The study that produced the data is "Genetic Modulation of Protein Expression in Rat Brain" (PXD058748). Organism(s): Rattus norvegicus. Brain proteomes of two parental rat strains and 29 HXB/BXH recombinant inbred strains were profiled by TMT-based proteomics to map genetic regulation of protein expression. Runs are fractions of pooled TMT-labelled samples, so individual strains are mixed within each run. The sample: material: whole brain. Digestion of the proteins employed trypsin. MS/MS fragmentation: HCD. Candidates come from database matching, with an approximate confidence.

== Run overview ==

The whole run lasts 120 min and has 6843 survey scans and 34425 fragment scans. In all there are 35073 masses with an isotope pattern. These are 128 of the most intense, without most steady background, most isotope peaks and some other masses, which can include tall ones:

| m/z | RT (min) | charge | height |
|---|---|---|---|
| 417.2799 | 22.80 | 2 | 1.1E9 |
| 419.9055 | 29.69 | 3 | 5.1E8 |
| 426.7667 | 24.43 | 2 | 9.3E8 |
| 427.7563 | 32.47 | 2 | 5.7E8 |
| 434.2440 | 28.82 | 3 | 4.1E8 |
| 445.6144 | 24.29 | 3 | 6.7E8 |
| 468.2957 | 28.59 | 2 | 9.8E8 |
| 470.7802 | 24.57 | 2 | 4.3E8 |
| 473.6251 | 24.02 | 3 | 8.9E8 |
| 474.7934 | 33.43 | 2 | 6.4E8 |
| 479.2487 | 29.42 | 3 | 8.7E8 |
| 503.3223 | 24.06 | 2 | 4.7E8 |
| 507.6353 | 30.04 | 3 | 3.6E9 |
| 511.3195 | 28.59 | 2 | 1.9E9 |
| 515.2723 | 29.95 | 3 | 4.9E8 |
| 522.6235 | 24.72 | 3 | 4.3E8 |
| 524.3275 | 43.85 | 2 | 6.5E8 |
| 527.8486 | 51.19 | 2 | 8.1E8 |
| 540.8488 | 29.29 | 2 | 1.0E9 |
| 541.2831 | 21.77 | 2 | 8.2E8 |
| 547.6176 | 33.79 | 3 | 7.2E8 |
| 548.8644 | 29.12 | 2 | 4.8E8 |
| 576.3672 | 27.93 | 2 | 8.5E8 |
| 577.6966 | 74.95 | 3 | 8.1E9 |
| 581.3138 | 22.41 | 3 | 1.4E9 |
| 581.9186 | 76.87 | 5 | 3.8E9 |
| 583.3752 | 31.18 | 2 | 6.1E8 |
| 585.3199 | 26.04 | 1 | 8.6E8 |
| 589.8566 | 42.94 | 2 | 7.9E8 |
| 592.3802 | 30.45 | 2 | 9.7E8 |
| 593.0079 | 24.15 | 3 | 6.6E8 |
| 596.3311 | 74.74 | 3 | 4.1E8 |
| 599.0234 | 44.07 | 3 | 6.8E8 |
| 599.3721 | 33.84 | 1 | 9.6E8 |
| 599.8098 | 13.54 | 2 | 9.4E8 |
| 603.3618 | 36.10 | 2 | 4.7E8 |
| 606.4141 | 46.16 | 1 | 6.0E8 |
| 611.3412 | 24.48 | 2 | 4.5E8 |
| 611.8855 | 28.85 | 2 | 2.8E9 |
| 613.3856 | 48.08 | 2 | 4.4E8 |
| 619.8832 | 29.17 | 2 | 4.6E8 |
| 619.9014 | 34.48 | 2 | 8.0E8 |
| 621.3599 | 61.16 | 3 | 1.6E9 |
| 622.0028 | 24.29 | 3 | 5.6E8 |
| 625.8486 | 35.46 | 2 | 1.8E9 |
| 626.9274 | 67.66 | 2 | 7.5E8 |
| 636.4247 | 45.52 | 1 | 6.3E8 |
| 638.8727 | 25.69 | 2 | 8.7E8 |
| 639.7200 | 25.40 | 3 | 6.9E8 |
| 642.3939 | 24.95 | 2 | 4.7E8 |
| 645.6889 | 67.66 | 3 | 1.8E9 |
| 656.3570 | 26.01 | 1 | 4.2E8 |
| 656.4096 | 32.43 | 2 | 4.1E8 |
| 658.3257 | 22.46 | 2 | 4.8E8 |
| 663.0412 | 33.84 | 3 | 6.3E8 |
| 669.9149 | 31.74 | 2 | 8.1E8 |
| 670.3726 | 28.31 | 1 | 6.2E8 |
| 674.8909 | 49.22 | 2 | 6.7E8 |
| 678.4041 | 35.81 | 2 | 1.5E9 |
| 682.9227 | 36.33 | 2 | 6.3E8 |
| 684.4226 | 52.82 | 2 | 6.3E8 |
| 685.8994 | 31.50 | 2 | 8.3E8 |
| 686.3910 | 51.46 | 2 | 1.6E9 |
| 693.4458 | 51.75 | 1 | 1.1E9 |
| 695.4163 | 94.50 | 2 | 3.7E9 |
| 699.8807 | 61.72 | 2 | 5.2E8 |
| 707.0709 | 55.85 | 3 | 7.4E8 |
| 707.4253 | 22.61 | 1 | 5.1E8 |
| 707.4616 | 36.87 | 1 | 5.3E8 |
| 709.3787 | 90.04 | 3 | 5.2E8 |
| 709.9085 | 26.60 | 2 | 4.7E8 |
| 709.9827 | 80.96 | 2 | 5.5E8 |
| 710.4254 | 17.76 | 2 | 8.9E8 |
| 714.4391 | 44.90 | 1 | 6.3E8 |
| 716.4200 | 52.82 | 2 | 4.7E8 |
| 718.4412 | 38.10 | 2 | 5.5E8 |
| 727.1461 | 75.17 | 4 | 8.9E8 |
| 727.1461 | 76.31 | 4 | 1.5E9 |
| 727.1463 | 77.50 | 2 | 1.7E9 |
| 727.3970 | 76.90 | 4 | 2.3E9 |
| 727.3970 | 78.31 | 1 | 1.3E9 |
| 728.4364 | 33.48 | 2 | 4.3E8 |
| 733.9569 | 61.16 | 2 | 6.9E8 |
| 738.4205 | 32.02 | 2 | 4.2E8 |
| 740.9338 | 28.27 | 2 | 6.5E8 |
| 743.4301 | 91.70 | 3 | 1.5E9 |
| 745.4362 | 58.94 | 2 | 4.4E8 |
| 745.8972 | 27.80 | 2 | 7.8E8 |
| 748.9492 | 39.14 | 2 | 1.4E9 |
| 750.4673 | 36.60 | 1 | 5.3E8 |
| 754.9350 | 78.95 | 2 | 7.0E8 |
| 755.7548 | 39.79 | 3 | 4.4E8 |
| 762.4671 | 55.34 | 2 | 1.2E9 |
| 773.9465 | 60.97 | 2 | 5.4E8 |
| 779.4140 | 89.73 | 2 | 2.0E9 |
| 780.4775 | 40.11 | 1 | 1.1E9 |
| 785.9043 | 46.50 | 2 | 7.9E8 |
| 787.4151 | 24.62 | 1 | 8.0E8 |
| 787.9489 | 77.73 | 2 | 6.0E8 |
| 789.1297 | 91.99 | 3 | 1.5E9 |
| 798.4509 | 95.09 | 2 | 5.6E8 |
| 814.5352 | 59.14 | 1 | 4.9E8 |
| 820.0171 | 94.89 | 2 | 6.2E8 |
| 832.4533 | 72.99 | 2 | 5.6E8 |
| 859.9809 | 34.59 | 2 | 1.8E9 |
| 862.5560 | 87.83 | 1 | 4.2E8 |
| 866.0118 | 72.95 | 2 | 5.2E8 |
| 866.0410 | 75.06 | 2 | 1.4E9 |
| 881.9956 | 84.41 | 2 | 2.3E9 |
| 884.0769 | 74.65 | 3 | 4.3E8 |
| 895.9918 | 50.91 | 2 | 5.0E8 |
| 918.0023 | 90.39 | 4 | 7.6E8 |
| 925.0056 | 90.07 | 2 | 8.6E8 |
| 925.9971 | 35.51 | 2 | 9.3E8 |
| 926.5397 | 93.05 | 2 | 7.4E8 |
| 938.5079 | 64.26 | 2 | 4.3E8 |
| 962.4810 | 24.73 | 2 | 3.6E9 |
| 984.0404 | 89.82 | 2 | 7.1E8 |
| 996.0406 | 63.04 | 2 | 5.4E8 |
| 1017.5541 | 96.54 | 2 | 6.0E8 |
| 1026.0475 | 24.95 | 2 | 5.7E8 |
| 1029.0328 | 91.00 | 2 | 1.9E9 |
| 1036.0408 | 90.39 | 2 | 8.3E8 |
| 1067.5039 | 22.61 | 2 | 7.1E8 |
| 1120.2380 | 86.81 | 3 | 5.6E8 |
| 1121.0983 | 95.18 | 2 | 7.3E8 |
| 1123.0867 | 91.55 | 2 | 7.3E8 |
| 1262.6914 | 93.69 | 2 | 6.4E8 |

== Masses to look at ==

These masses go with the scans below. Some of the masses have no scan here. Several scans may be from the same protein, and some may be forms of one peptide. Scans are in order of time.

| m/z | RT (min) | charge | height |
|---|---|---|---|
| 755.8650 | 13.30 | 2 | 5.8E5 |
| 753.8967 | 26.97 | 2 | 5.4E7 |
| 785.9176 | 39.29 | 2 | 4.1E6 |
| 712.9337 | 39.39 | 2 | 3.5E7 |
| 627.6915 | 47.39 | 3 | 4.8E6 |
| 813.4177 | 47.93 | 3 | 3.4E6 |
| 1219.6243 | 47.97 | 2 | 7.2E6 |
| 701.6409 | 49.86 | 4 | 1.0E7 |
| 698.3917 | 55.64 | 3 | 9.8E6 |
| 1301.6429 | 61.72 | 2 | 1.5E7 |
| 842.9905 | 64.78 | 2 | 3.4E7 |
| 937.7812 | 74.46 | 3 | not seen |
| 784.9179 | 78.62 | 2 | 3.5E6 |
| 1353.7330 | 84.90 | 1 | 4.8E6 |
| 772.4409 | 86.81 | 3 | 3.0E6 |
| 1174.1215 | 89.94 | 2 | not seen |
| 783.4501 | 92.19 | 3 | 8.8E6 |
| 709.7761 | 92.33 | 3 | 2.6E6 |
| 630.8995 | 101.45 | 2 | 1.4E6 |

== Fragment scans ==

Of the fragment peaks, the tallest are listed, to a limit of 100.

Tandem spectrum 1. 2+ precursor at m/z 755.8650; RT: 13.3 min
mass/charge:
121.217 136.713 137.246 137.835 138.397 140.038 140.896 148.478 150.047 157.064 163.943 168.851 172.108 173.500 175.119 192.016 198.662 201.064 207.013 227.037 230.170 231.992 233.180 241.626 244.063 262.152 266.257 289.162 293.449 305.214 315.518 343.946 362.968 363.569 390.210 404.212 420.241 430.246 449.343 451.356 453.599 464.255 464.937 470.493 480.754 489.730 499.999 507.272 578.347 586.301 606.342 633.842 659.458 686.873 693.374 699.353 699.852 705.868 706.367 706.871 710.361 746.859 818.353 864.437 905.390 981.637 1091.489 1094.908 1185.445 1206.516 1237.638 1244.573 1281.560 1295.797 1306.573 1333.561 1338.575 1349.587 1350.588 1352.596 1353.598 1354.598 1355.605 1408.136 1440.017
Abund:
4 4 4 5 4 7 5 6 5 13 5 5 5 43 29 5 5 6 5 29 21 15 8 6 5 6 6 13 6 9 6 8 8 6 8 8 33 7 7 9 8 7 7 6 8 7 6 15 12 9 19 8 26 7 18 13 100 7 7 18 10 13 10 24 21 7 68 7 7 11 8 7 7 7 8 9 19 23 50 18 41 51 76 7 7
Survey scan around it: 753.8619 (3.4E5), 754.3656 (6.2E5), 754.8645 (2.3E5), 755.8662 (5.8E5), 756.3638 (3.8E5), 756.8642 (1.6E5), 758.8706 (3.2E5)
Peptide call: (+304.21)-DSVSGGGPC(+57.02)TNR (confidence 99%)
Protein: Glutamate receptor ionotropic, NMDA 2B (Grin2b, Q00960)
Ion assignments:
y1	175.119
y2	289.162
y3	390.210
y8	818.353
y9	905.390
y11	1091.489
b1	420.241
b2	507.272
b3	606.342
b4	693.374
b7	864.437
a3	578.347
prec-H2O++	746.859
whole tag	305.214

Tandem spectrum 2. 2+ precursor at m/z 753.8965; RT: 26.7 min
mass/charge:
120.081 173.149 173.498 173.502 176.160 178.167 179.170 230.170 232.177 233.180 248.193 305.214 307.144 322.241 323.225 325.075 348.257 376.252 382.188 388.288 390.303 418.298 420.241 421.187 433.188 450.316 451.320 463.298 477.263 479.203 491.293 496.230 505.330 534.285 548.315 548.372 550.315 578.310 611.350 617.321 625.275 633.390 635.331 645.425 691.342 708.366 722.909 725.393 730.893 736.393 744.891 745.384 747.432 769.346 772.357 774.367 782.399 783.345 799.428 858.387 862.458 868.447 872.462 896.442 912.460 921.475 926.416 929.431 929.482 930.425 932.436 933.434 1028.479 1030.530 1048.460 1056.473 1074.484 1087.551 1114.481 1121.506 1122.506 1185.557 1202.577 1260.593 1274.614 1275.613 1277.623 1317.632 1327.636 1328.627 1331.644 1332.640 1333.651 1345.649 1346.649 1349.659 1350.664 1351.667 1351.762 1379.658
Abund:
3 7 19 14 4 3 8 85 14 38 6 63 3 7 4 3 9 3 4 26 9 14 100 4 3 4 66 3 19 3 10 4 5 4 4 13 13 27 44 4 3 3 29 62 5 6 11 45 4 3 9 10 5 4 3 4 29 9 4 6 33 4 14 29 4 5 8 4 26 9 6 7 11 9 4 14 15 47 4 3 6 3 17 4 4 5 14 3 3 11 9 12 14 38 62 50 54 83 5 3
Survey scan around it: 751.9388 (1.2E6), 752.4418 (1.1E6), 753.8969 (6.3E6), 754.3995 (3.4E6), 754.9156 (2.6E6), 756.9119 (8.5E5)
Peptide call: (+304.21)-DGTGFNC(+57.02)K(+304.21) (confidence 99%)
Protein: Dmx-like 2 (Dmxl2, F1M3W5)
Ion assignments:
y1	451.320
y2	611.350
y3	725.393
y4	872.462
y5	929.482
y6	1030.530
y7	1087.551
b1	420.241
b2	477.263
b3	578.310
b4	635.331
b5	782.399
b6	896.442
b7	1056.473
y3-NH3	708.366
y5-NH3	912.460
b4-H2O	617.321
a3	550.315
a6	868.447
a7	1028.479
prec-H2O++	744.891
prec-NH3++	745.384
immonium F	120.081
whole tag	305.214

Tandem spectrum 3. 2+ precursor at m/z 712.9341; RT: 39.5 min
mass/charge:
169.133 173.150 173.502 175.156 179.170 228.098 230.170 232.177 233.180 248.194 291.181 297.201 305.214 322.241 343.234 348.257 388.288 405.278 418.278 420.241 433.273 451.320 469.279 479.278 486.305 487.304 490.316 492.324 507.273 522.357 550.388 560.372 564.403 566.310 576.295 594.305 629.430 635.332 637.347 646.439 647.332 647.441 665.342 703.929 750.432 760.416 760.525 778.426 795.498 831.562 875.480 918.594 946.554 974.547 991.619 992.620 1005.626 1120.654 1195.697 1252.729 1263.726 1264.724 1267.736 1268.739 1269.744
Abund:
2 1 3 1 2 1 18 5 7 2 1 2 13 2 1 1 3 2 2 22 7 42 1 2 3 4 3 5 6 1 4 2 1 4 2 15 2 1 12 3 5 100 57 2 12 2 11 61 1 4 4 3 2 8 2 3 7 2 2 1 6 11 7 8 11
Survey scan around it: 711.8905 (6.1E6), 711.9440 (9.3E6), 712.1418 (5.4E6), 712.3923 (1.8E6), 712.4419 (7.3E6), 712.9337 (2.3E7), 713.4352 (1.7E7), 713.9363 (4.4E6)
Peptide call: (+304.21)-DSSALPVK(+304.21) (confidence 99%)
Protein: Dmx-like 2 (Dmxl2, F1M3W5)
Ion assignments:
y1	451.320
y2	550.388
y3	647.441
y4	760.525
y5	831.562
y6	918.594
y7	1005.626
b1	420.241
b2	507.273
b3	594.305
b4	665.342
b5	778.426
b6	875.480
b7	974.547
y3-H2O	629.430
b3-H2O	576.295
b4-H2O	647.332
b5-H2O	760.416
a2	479.278
a3	566.310
a4	637.347
a5	750.432
a7	946.554
prec-H2O++	703.929
whole tag	305.214

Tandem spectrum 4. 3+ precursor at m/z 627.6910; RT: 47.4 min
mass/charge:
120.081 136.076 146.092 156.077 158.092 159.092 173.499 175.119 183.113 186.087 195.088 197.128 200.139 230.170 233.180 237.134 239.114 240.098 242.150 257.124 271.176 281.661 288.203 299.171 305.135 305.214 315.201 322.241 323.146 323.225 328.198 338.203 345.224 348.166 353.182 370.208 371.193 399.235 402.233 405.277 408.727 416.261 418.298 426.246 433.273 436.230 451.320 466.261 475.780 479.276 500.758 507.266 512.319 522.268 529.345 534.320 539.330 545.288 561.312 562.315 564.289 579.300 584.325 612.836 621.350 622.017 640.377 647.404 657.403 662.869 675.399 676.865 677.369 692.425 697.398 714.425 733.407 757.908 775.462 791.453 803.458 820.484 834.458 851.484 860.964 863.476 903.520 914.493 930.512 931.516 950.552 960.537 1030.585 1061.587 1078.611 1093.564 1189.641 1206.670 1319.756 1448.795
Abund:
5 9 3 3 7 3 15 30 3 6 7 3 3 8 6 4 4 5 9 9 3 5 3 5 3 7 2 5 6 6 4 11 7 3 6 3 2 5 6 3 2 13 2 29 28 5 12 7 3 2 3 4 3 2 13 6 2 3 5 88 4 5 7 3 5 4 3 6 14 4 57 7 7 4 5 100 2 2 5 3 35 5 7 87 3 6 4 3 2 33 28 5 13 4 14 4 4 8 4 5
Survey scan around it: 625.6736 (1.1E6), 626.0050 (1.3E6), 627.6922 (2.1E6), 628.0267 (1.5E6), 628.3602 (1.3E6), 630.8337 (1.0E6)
Peptide call: (+304.21)-QELQQVHGQLAGLR (confidence 99%)
Protein: Kinesin-like protein (Kifc2, A0A0G2K857)
Ion assignments:
y1	175.119
y2	288.203
y3	345.224
y4	416.261
y5	529.345
y6	657.403
y7	714.425
y8	851.484
y8++	426.246
y9	950.552
y9++	475.780
y10	1078.611
y11	1206.670
y12	1319.756
y13	1448.795
b1	433.273
b2	562.315
b3	675.399
b4	803.458
b5	931.516
b6	1030.585
b7++	584.325
b8++	612.836
b9++	676.865
b10++	733.407
y1-NH3	158.092
y2-NH3	271.176
y3-NH3	328.198
y4-NH3	399.235
y5-NH3	512.319
y6-NH3	640.377
y7-NH3	697.398
y8-NH3	834.458
y10-NH3	1061.587
y11-NH3	1189.641
b2-NH3	545.288
b5-NH3	914.493
a1	405.277
a2	534.320
a3	647.404
a4	775.462
a5	903.520
prec-NH3+++	622.017
GQ internal	186.087
HG internal	195.088
VH internal	237.134
LQ internal	242.150
QQ internal	257.124
GQL internal	299.171
HGQ internal	323.146
ELQ-H2O internal	353.182
LQQ internal	370.208
ELQ internal	371.193
HGQL internal	436.230
whole tag	305.214
b9++ isotope	677.369

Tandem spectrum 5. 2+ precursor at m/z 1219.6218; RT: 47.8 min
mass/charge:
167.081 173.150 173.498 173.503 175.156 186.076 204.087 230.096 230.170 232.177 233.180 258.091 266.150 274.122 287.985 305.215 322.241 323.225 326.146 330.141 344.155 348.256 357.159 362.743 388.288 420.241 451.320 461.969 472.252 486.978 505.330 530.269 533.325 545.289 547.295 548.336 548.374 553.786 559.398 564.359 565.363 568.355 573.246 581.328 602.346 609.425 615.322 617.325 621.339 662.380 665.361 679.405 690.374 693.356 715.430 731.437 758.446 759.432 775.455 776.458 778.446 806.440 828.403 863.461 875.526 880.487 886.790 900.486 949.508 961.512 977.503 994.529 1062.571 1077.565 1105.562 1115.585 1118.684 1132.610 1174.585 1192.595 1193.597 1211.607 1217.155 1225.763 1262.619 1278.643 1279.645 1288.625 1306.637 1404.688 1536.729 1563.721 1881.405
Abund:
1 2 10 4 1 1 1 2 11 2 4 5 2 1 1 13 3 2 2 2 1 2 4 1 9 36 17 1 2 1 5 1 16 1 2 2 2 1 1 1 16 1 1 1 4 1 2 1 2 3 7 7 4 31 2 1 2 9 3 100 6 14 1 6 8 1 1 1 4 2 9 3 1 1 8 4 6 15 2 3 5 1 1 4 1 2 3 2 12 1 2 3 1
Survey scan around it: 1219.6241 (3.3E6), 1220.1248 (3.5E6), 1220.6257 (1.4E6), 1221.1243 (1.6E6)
Peptide call: (+304.21)-DIC(+57.02)IGNQSNPC(+57.02)VPNNK(+304.21) (confidence 99%)
Protein: Glutamate receptor ionotropic, NMDA 2B (Grin2b, Q00960)
Ion assignments:
y1	451.320
y2	565.363
y3	679.405
y4	776.458
y5	875.526
y7	1132.610
b1	420.241
b2	533.325
b3	693.356
b4	806.440
b5	863.461
b6	977.503
b7	1105.562
b8	1192.595
b9	1306.637
b11	1563.721
y2-NH3	548.336
y3-NH3	662.380
y4-H2O	758.446
y4-NH3	759.432
y7-NH3	1115.585
y8-NH3++	615.322
b8-H2O	1174.585
b9-H2O	1288.625
a2	505.330
a3	665.361
a4	778.446
a6	949.508
a7	1077.565
a9	1278.643
PC(+57.02)-CO internal	230.096
PC(+57.02) internal	258.091
IC(+57.02) internal	274.122
PNN internal	326.146
NQS internal	330.141
PC(+57.02)V internal	357.159
whole tag	305.215
b8 isotope	1193.597
a9 isotope	1279.645

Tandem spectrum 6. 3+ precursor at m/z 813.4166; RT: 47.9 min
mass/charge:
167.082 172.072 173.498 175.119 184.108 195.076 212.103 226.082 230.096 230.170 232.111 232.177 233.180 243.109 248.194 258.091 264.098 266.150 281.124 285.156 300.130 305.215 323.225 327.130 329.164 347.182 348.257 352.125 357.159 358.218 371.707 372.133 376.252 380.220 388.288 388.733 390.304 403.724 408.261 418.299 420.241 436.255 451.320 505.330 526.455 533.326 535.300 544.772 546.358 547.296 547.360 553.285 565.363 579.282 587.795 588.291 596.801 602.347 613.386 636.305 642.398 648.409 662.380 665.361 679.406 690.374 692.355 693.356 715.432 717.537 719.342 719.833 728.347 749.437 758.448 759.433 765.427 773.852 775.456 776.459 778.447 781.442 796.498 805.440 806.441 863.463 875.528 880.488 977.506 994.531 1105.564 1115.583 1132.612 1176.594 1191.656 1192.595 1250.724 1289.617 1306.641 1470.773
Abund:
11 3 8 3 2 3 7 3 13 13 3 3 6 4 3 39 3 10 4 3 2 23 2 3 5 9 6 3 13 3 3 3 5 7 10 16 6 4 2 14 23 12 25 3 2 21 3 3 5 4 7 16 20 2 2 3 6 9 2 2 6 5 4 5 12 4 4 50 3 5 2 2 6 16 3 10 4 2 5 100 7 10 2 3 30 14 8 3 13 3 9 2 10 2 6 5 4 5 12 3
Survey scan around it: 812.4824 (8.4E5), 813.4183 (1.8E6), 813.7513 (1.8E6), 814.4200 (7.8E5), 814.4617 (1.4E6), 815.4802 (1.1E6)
The same neutral mass as scan 5, in a different charge state and at about the same time. The peaks in common include that scan's b8, b9, y1, y2, y3, y4, y5 and y7.
Peptide call: (+304.21)-DIC(+57.02)IGNQSNPC(+57.02)VPNNK(+304.21) (confidence 99%)
Protein: Glutamate receptor ionotropic, NMDA 2B (Grin2b, Q00960)
Ion assignments:
y1	451.320
y2	565.363
y3	679.406
y4	776.459
y4++	388.733
y5	875.528
y7	1132.612
b1	420.241
b2	533.326
b3	693.356
b4	806.441
b5	863.463
b6	977.506
b7	1105.564
b8	1192.595
b9	1306.641
y3-NH3	662.380
y4-H2O	758.448
y4-NH3	759.433
y4-NH3++	380.220
y7-NH3	1115.583
b9-NH3	1289.617
a2	505.330
a3	665.361
a4	778.447
GN internal	172.072
NP-CO internal	184.108
NP internal	212.103
PC(+57.02)-CO internal	230.096
NQ internal	243.109
PC(+57.02) internal	258.091
IGN internal	285.156
GNQ internal	300.130
PC(+57.02)V internal	357.159
NPC(+57.02) internal	372.133
whole tag	305.215

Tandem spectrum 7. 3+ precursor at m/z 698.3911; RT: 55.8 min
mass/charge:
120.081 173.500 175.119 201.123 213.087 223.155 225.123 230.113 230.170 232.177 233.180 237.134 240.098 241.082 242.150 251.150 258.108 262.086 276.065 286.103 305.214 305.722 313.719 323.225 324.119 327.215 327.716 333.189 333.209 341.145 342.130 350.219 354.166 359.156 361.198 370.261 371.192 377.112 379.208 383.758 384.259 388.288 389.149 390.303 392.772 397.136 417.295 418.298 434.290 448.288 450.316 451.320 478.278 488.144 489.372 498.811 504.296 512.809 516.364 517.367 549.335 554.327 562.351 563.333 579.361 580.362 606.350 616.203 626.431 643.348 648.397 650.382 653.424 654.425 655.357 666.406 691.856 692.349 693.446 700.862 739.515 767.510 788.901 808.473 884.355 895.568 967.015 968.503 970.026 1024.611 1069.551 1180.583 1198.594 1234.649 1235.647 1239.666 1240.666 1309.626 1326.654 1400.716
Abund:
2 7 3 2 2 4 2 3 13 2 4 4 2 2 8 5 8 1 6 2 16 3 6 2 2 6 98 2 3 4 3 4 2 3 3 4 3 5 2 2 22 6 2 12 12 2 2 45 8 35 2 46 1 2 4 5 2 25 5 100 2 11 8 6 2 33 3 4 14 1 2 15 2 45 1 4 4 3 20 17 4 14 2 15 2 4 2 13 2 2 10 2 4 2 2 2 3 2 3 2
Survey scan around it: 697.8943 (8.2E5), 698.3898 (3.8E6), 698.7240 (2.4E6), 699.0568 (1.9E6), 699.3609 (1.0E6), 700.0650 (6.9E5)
Peptide call: (+304.21)-IVHLQETC(+57.02)DLEK(+304.21) (confidence 99%)
Protein: Neurolysin, mitochondrial (Nln, P42676)
Ion assignments:
y1	451.320
y2	580.362
y3	693.446
y4	808.473
y5	968.503
y6	1069.551
y7	1198.594
y8	1326.654
y10++	788.901
b1	418.298
b2	517.367
b3	654.425
b3++	327.716
b4	767.510
b4++	384.259
b5	895.568
b5++	448.288
b6	1024.611
b6++	512.809
b7++	563.333
b8++	643.348
b9	1400.716
b9++	700.862
y1-NH3	434.290
y2-H2O	562.351
y7-H2O	1180.583
y8-NH3	1309.626
b6-NH3++	504.296
b7-H2O++	554.327
b9-H2O++	691.856
b9-NH3++	692.349
a1	390.303
a2	489.372
a3	626.431
a4	739.515
HL-CO internal	223.155
QE-CO internal	230.113
VH internal	237.134
QE-H2O internal	240.098
LQ internal	242.150
HL internal	251.150
QE internal	258.108
TC(+57.02) internal	262.086
C(+57.02)D internal	276.065
QET-H2O internal	341.145
VHL internal	350.219
QET internal	359.156
LQE internal	371.192
TC(+57.02)D internal	377.112
HLQ internal	379.208
C(+57.02)DL internal	389.149
VHLQ internal	478.278
whole tag	305.214

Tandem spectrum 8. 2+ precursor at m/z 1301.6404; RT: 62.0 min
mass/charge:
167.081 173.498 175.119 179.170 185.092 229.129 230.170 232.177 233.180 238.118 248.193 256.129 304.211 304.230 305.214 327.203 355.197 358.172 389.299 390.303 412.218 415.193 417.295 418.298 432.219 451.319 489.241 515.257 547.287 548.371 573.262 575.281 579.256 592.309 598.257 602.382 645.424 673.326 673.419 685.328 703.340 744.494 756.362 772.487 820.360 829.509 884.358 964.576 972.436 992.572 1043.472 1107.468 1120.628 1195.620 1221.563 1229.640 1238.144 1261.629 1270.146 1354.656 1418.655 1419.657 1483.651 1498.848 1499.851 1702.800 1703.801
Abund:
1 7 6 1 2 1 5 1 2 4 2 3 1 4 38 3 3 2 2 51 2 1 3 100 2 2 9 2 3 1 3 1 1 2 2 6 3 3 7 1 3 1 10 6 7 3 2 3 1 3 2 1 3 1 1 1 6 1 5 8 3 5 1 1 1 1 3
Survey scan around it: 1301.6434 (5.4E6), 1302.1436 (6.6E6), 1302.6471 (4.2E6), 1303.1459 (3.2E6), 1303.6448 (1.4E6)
Peptide call: (+304.21)-IPSAVGYQPTLATDM(+15.99)GTM(+15.99)QER (confidence 99%)
Protein: ATP synthase F(1) complex catalytic subunit beta, mitochondrial (Atp5f1b, P10719)
Ion assignments:
y1	175.119
y3	432.219
y4	579.256
y7	884.358
b1	418.298
b3	602.382
b4	673.419
b5	772.487
b6	829.509
b7	992.572
b8	1120.628
y3-NH3	415.193
y4-CH4SO	515.257
y6-CH4SO	673.326
y7-CH4SO	820.360
y10-CH4SO	1107.468
y13-CH4SO	1418.655
a1	390.303
a4	645.424
a5	744.494
a7	964.576
PS-H2O internal	167.081
PS internal	185.092
PSA-H2O internal	238.118
PSA internal	256.129
PSAV internal	355.197
PSAVG internal	412.218
PSAVGY internal	575.281
whole tag	305.214
y13-CH4SO isotope	1419.657

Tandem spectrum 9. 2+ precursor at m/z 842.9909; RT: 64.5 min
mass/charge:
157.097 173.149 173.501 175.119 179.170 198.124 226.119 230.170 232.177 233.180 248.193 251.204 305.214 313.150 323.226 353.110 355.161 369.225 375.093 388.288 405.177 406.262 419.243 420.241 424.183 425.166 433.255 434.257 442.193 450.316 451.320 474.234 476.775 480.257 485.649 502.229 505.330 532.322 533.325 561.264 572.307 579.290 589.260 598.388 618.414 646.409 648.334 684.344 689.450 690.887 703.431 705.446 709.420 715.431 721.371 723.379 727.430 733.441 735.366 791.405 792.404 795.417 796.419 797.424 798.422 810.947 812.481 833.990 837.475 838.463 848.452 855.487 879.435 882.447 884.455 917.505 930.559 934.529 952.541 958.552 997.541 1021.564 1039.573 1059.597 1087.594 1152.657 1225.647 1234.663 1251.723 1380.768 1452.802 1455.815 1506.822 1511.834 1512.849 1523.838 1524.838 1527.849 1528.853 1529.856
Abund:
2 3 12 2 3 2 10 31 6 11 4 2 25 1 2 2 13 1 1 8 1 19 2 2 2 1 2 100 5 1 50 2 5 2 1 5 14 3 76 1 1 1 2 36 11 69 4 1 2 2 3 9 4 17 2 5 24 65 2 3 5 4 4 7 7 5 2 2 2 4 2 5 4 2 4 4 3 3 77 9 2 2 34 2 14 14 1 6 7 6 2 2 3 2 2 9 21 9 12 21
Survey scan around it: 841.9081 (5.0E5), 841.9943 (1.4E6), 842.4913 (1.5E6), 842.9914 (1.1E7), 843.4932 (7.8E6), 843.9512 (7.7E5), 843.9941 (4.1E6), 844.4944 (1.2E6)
Peptide call: (+304.21)-EVLSPQEFK(+304.21) (confidence 99%)
Protein: Neural cell adhesion molecule 2 (Ncam2, Q6RKB3)
Ion assignments:
y1	451.320
y2	598.388
y3	727.430
y4	855.487
y5	952.541
y5++	476.775
y6	1039.573
y7	1152.657
y8	1251.723
b1	434.257
b2	533.325
b3	646.409
b4	733.441
b6	958.552
b7	1087.594
b8	1234.663
y3-H2O	709.420
y4-H2O	837.475
y4-NH3	838.463
y4-H2O++	419.243
y5-H2O	934.529
y6-H2O	1021.564
b4-H2O	715.431
b5-H2O	812.481
a1	406.262
a2	505.330
a3	618.414
a4	705.446
a6	930.559
a7	1059.597
prec-H2O++	833.990
PQ-CO internal	198.124
PQ internal	226.119
SPQ internal	313.150
PQE internal	355.161
QEF internal	405.177
SPQE internal	442.193
PQEF internal	502.229
whole tag	305.214

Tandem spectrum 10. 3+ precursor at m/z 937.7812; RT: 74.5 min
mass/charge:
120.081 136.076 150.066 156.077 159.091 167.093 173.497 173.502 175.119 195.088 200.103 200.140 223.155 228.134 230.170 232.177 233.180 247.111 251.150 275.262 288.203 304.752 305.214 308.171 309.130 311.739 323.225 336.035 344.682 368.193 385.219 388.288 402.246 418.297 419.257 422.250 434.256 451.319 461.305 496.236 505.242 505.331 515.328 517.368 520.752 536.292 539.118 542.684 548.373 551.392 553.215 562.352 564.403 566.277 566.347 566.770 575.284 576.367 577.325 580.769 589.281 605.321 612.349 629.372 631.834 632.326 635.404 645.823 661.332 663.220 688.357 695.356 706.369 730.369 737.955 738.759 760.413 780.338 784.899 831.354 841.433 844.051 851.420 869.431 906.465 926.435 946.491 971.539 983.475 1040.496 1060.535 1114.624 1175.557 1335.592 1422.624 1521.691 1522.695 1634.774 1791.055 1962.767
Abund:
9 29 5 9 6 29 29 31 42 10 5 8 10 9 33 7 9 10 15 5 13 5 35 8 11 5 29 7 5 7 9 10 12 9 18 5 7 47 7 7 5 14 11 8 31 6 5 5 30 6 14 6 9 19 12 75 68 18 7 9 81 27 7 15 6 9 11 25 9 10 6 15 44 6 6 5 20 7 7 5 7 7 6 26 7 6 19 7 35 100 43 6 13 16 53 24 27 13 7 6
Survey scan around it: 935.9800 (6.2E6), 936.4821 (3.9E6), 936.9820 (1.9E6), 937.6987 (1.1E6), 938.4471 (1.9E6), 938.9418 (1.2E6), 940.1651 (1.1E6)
Peptide call: (+304.21)-NGETYNGHLVSC(+57.02)DNWMNINLR (confidence 99%)
Protein: U6 snRNA-associated Sm-like protein LSm4 (Lsm4, A6KA13)
Ion assignments:
y1	175.119
y2	288.203
y3	402.246
y4	515.328
y5	629.372
y6	760.413
y7	946.491
y8	1060.535
y9	1175.557
y10	1335.592
y11	1422.624
y12	1521.691
y13	1634.774
b1	419.257
b3	605.321
b4	706.369
b5	869.431
b6	983.475
b7	1040.496
b8++	589.281
b9++	645.823
b10++	695.356
y3-NH3	385.219
y5-NH3	612.349
b4-H2O	688.357
b5-H2O	851.420
b8-NH3++	580.769
a3	577.325
a5	841.433
GH-CO internal	167.093
GH internal	195.088
NI-CO internal	200.140
HL-CO internal	223.155
NI internal	228.134
HL internal	251.150
GHL internal	308.171
NGH internal	309.130
immonium Y	136.076
immonium W	159.091
whole tag	305.214
y12 isotope	1522.695

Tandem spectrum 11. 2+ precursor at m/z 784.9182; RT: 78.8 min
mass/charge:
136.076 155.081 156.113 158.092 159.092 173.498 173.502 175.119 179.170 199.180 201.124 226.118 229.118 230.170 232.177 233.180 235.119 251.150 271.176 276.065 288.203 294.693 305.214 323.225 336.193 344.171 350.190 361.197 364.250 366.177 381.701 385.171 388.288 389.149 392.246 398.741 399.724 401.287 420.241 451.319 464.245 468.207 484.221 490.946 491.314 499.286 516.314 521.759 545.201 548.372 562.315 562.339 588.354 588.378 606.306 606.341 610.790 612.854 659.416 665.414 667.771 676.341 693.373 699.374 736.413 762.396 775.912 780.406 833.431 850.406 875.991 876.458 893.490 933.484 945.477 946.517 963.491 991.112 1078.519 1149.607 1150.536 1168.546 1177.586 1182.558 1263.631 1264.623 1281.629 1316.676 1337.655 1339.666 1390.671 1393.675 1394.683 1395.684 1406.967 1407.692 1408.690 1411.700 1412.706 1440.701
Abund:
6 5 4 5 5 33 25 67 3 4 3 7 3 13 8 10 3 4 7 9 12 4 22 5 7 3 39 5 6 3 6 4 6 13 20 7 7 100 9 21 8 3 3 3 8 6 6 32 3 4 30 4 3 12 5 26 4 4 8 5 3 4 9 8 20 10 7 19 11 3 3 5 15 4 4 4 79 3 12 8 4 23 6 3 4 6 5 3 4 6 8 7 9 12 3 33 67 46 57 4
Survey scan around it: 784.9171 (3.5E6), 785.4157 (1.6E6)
Peptide call: (+304.21)-SVDSSLC(+57.02)DLLR (confidence 99%)
Protein: Rho guanine nucleotide exchange factor 10 (Arhgef10, A6IWD5)
Ion assignments:
y1	175.119
y2	288.203
y3	401.287
y4	516.314
y5	676.341
y7	876.458
y8	963.491
y9	1078.519
y10	1177.586
b1	392.246
b2	491.314
b3	606.341
b4	693.373
b5	780.406
b6	893.490
b8	1168.546
b9	1281.629
y1-NH3	158.092
y2-NH3	271.176
y4-NH3	499.286
y8-H2O	945.477
b5-H2O	762.396
b8-H2O	1150.536
b9-H2O	1263.631
a1	364.250
prec-H2O++	775.912
LC(+57.02)D internal	389.149
whole tag	305.214

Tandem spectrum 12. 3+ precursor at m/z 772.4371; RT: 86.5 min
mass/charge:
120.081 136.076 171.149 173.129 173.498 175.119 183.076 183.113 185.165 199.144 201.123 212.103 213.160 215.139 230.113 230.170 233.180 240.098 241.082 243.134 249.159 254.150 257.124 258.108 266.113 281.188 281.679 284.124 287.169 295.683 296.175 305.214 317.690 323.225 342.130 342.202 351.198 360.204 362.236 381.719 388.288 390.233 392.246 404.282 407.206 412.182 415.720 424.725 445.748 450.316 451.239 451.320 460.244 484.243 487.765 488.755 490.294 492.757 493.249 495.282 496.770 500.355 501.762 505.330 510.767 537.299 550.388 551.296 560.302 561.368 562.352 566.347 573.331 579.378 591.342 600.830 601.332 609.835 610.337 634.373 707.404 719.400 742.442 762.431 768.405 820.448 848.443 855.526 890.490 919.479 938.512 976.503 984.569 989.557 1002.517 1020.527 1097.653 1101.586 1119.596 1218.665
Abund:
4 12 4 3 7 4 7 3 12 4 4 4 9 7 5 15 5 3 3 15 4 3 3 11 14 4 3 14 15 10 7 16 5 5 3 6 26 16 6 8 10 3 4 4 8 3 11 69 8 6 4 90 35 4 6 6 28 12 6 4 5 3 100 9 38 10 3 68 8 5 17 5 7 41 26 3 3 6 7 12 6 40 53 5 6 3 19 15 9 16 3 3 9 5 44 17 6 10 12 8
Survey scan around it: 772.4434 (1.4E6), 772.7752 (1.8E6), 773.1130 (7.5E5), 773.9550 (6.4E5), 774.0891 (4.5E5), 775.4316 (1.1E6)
Peptide call: (+304.21)-GQTQEATVVLEIYQK(+304.21) (confidence 90%)
Protein: Neural cell adhesion molecule 2 (Ncam2, Q6RKB3)
Ion assignments:
y1	451.320
y2	579.378
y3	742.442
y4	855.526
y5	984.569
y6	1097.653
b1	362.236
b2	490.294
b3	591.342
b4	719.400
b5	848.443
b6	919.479
b7	1020.527
b8	1119.596
b9	1218.665
y2-H2O	561.368
y2-NH3	562.352
y2-NH3++	281.679
b3-H2O	573.331
b7-H2O	1002.517
b8-H2O	1101.586
a5	820.448
VLE internal	342.202
immonium Y	136.076
whole tag	305.214

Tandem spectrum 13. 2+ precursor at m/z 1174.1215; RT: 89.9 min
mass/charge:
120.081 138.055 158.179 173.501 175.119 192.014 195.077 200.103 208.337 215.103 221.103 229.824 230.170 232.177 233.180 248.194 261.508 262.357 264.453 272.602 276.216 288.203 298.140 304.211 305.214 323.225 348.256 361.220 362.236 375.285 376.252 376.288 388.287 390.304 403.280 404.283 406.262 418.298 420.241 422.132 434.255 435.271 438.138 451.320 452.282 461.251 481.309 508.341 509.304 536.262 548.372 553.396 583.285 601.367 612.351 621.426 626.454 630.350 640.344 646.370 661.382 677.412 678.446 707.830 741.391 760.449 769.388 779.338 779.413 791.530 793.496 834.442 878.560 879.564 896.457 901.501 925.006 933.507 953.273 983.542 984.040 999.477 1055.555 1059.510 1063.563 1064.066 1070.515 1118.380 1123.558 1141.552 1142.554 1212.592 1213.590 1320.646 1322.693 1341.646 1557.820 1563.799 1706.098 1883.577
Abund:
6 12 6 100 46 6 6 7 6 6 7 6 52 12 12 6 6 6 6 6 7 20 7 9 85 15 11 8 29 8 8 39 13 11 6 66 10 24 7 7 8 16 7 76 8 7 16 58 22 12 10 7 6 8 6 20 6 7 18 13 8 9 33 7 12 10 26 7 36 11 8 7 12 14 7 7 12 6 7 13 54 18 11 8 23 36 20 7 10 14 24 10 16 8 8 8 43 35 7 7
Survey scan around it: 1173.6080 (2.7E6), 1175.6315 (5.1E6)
Peptide call: (+304.21)-GFMETEAAAQESLGLGK(+304.21) (confidence 99%)
Protein: PTPRF interacting protein alpha 2 (Ppfia2, A0A8I6AM56)
Ion assignments:
y1	451.320
y2	508.341
y3	621.426
y4	678.446
y5	791.530
y6	878.560
b1	362.236
b2	509.304
b3	640.344
b4	769.388
b6	999.477
b7	1070.515
b8	1141.552
b9	1212.592
a2	481.309
a3	612.351
a4	741.391
immonium F	120.081
whole tag	305.214

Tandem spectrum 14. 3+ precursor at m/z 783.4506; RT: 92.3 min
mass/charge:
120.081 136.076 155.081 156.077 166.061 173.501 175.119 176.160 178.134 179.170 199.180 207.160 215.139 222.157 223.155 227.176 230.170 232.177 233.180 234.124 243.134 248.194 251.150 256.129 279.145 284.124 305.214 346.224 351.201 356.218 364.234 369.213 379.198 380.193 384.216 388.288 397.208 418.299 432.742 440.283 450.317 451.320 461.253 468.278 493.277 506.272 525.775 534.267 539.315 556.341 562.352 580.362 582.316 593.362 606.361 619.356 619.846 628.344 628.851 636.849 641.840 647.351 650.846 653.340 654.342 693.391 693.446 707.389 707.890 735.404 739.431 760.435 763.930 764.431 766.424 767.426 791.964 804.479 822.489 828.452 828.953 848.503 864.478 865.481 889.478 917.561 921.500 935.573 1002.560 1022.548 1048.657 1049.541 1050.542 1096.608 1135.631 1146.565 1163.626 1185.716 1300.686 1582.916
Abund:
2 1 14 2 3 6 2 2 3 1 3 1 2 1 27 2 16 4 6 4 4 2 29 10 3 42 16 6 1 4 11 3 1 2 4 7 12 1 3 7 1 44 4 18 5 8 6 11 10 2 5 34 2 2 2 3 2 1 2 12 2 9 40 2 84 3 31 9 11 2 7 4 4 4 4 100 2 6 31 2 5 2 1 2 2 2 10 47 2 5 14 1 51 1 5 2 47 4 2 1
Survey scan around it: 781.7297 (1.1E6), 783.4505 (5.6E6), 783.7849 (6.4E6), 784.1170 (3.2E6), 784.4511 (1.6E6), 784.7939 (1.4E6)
Peptide call: (+304.21)-YADLPGELHIIELEK(+304.21) (confidence 99%)
Protein: InaD-like protein (Patj, F1MAD2)
Ion assignments:
y1	451.320
y2	580.362
y3	693.446
y4	822.489
y5	935.573
y6	1048.657
y7	1185.716
y7++	593.362
b1	468.278
b2	539.315
b3	654.342
b4	767.426
b5	864.478
b6	921.500
b7	1050.542
b8	1163.626
b9	1300.686
b9++	650.846
b10++	707.389
b11++	763.930
b12++	828.452
y2-H2O	562.352
y4-H2O	804.479
y5-H2O	917.561
b9-H2O++	641.840
a1	440.283
a4	739.431
a7	1022.548
a8	1135.631
PG internal	155.081
II-CO internal	199.180
EL-CO internal	215.139
LH-CO internal	223.155
II internal	227.176
EL internal	243.134
LH internal	251.150
PGE internal	284.124
IIE internal	356.218
LHI internal	364.234
ELH internal	380.193
ADLP internal	397.208
ELHI internal	493.277
PGELH internal	534.267
PGELHI internal	647.351
immonium Y	136.076
whole tag	305.214
b10++ isotope	707.890
b11++ isotope	764.431
b5 isotope	865.481

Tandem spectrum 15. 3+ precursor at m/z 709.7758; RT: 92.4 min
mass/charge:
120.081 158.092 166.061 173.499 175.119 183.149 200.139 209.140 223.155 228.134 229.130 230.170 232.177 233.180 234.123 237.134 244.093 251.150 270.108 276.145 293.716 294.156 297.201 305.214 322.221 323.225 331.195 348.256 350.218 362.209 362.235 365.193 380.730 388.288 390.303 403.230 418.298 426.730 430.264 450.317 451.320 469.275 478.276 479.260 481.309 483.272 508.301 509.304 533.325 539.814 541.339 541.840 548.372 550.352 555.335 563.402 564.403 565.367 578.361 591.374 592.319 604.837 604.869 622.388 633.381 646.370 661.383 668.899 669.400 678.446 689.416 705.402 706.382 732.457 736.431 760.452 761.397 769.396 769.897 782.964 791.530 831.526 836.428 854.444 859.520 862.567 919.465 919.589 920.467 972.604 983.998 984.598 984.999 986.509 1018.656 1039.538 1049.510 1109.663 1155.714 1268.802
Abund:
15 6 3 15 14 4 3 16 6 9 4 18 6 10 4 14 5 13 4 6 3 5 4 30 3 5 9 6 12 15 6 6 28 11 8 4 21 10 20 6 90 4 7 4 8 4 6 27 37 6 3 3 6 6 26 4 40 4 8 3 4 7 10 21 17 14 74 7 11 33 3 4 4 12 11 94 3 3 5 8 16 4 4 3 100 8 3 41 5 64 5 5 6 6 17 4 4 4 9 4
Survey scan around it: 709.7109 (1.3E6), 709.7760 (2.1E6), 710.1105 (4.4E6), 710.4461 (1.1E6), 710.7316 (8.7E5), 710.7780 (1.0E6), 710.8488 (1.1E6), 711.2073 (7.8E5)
Peptide call: (+304.21)-LDQVVIHVGALNLK(+304.21) (confidence 99%)
Protein: N-acetylneuraminate lyase (Npl, Q66H59)
Ion assignments:
y1	451.320
y2	564.403
y3	678.446
y4	791.530
y5	862.567
y6	919.589
y7	1018.656
y8	1155.714
y8++	578.361
y9	1268.802
b1	418.298
b2	533.325
b3	661.383
b4	760.452
b5	859.520
b6	972.604
b7	1109.663
b7++	555.335
b8++	604.869
b9++	633.381
b10++	668.899
a1	390.303
a4	732.457
a5	831.526
QV-CO internal	200.139
HV-CO internal	209.140
IH-CO internal	223.155
QV internal	228.134
HV internal	237.134
DQ internal	244.093
IH internal	251.150
HVG internal	294.156
VIH internal	350.218
HVGA internal	365.193
whole tag	305.214
b10++ isotope	669.400

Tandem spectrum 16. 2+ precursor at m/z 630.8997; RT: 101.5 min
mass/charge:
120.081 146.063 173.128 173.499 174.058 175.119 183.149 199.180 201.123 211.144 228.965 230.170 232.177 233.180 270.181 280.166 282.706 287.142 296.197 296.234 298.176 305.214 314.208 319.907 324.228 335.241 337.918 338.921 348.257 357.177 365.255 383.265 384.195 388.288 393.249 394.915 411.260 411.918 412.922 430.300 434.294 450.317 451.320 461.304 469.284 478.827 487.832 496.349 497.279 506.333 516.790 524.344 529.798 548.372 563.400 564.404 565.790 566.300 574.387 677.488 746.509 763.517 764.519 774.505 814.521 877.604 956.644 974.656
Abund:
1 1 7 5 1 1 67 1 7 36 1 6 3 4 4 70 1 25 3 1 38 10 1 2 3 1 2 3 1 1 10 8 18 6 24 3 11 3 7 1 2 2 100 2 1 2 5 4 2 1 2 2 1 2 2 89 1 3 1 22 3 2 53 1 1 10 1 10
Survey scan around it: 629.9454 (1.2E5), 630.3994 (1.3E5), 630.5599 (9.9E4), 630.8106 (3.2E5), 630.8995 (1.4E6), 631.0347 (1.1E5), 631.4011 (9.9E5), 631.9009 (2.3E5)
Peptide call: (+42.01)-MLPLSLLK(+304.21) (confidence 99%)
Protein: U6 snRNA-associated Sm-like protein LSm4 (Lsm4, A6KA13)
Ion assignments:
y1	451.320
y2	564.404
y3	677.488
y4	764.519
y5	877.604
y6	974.656
y6++	487.832
b1	174.058
b2	287.142
b3	384.195
b4	497.279
y1-NH3	434.294
y4-H2O	746.509
y5-H2O++	430.300
y6-H2O	956.644
y6-H2O++	478.827
b5-H2O	566.300
a1	146.063
a4	469.284
LS-CO internal	173.128
LP-CO internal	183.149
LS internal	201.123
LP internal	211.144
PLS-H2O internal	280.166
LSL-H2O internal	296.197
PLS internal	298.176
LSL internal	314.208
LPL internal	324.228
LPLS internal	411.260
PLSLL internal	524.344
whole tag	305.214

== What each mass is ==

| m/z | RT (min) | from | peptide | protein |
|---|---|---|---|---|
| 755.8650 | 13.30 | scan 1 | (+304.21)-DSVSGGGPC(+57.02)TNR | Grin2b |
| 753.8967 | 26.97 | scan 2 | (+304.21)-DGTGFNC(+57.02)K(+304.21) | Dmxl2 |
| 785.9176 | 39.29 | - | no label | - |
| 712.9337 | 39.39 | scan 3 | (+304.21)-DSSALPVK(+304.21) | Dmxl2 |
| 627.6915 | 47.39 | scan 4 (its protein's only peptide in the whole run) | (+304.21)-QELQQVHGQLAGLR | Kifc2 (rests on one peptide) |
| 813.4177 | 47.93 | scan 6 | (+304.21)-DIC(+57.02)IGNQSNPC(+57.02)VPNNK(+304.21) | Grin2b |
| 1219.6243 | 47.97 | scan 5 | (+304.21)-DIC(+57.02)IGNQSNPC(+57.02)VPNNK(+304.21) | Grin2b |
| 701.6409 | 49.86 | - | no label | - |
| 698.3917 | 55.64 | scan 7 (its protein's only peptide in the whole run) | (+304.21)-IVHLQETC(+57.02)DLEK(+304.21) | Nln (rests on one peptide) |
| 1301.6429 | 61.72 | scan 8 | (+304.21)-IPSAVGYQPTLATDM(+15.99)GTM(+15.99)QER | Atp5f1b |
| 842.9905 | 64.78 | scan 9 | (+304.21)-EVLSPQEFK(+304.21) | Ncam2 |
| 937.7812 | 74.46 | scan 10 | (+304.21)-NGETYNGHLVSC(+57.02)DNWMNINLR | Lsm4 |
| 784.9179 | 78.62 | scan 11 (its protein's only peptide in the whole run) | (+304.21)-SVDSSLC(+57.02)DLLR | Arhgef10 (rests on one peptide) |
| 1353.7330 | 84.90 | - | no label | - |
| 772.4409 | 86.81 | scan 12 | (+304.21)-GQTQEATVVLEIYQK(+304.21) | Ncam2 |
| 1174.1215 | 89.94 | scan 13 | (+304.21)-GFMETEAAAQESLGLGK(+304.21) | Ppfia2 |
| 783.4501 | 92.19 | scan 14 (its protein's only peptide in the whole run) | (+304.21)-YADLPGELHIIELEK(+304.21) | Patj (rests on one peptide) |
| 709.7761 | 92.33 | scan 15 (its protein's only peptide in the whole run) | (+304.21)-LDQVVIHVGALNLK(+304.21) | Npl (rests on one peptide) |
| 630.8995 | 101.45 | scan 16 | (+42.01)-MLPLSLLK(+304.21) | Lsm4 |

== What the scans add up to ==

- Scans 1, 5 and 6: 2 peptides of Glutamate receptor ionotropic, NMDA 2B (Grin2b, Q00960). These scans cover residues 1165-1176 and 1443-1458 of its 1482 residues.
- Scans 2 and 3: 2 peptides of Dmx-like 2 (Dmxl2, F1M3W5). These scans cover residues 1783-1790 and 2604-2611 of its 3056 residues.
- Scans 9 and 12: 2 peptides of Neural cell adhesion molecule 2 (Ncam2, Q6RKB3). These scans cover residues 100-114 and 119-127 of its 837 residues.
- Scans 10 and 16: 2 peptides of U6 snRNA-associated Sm-like protein LSm4 (Lsm4, A6KA13). These scans cover residues 1-8 and 21-41 of its 138 residues.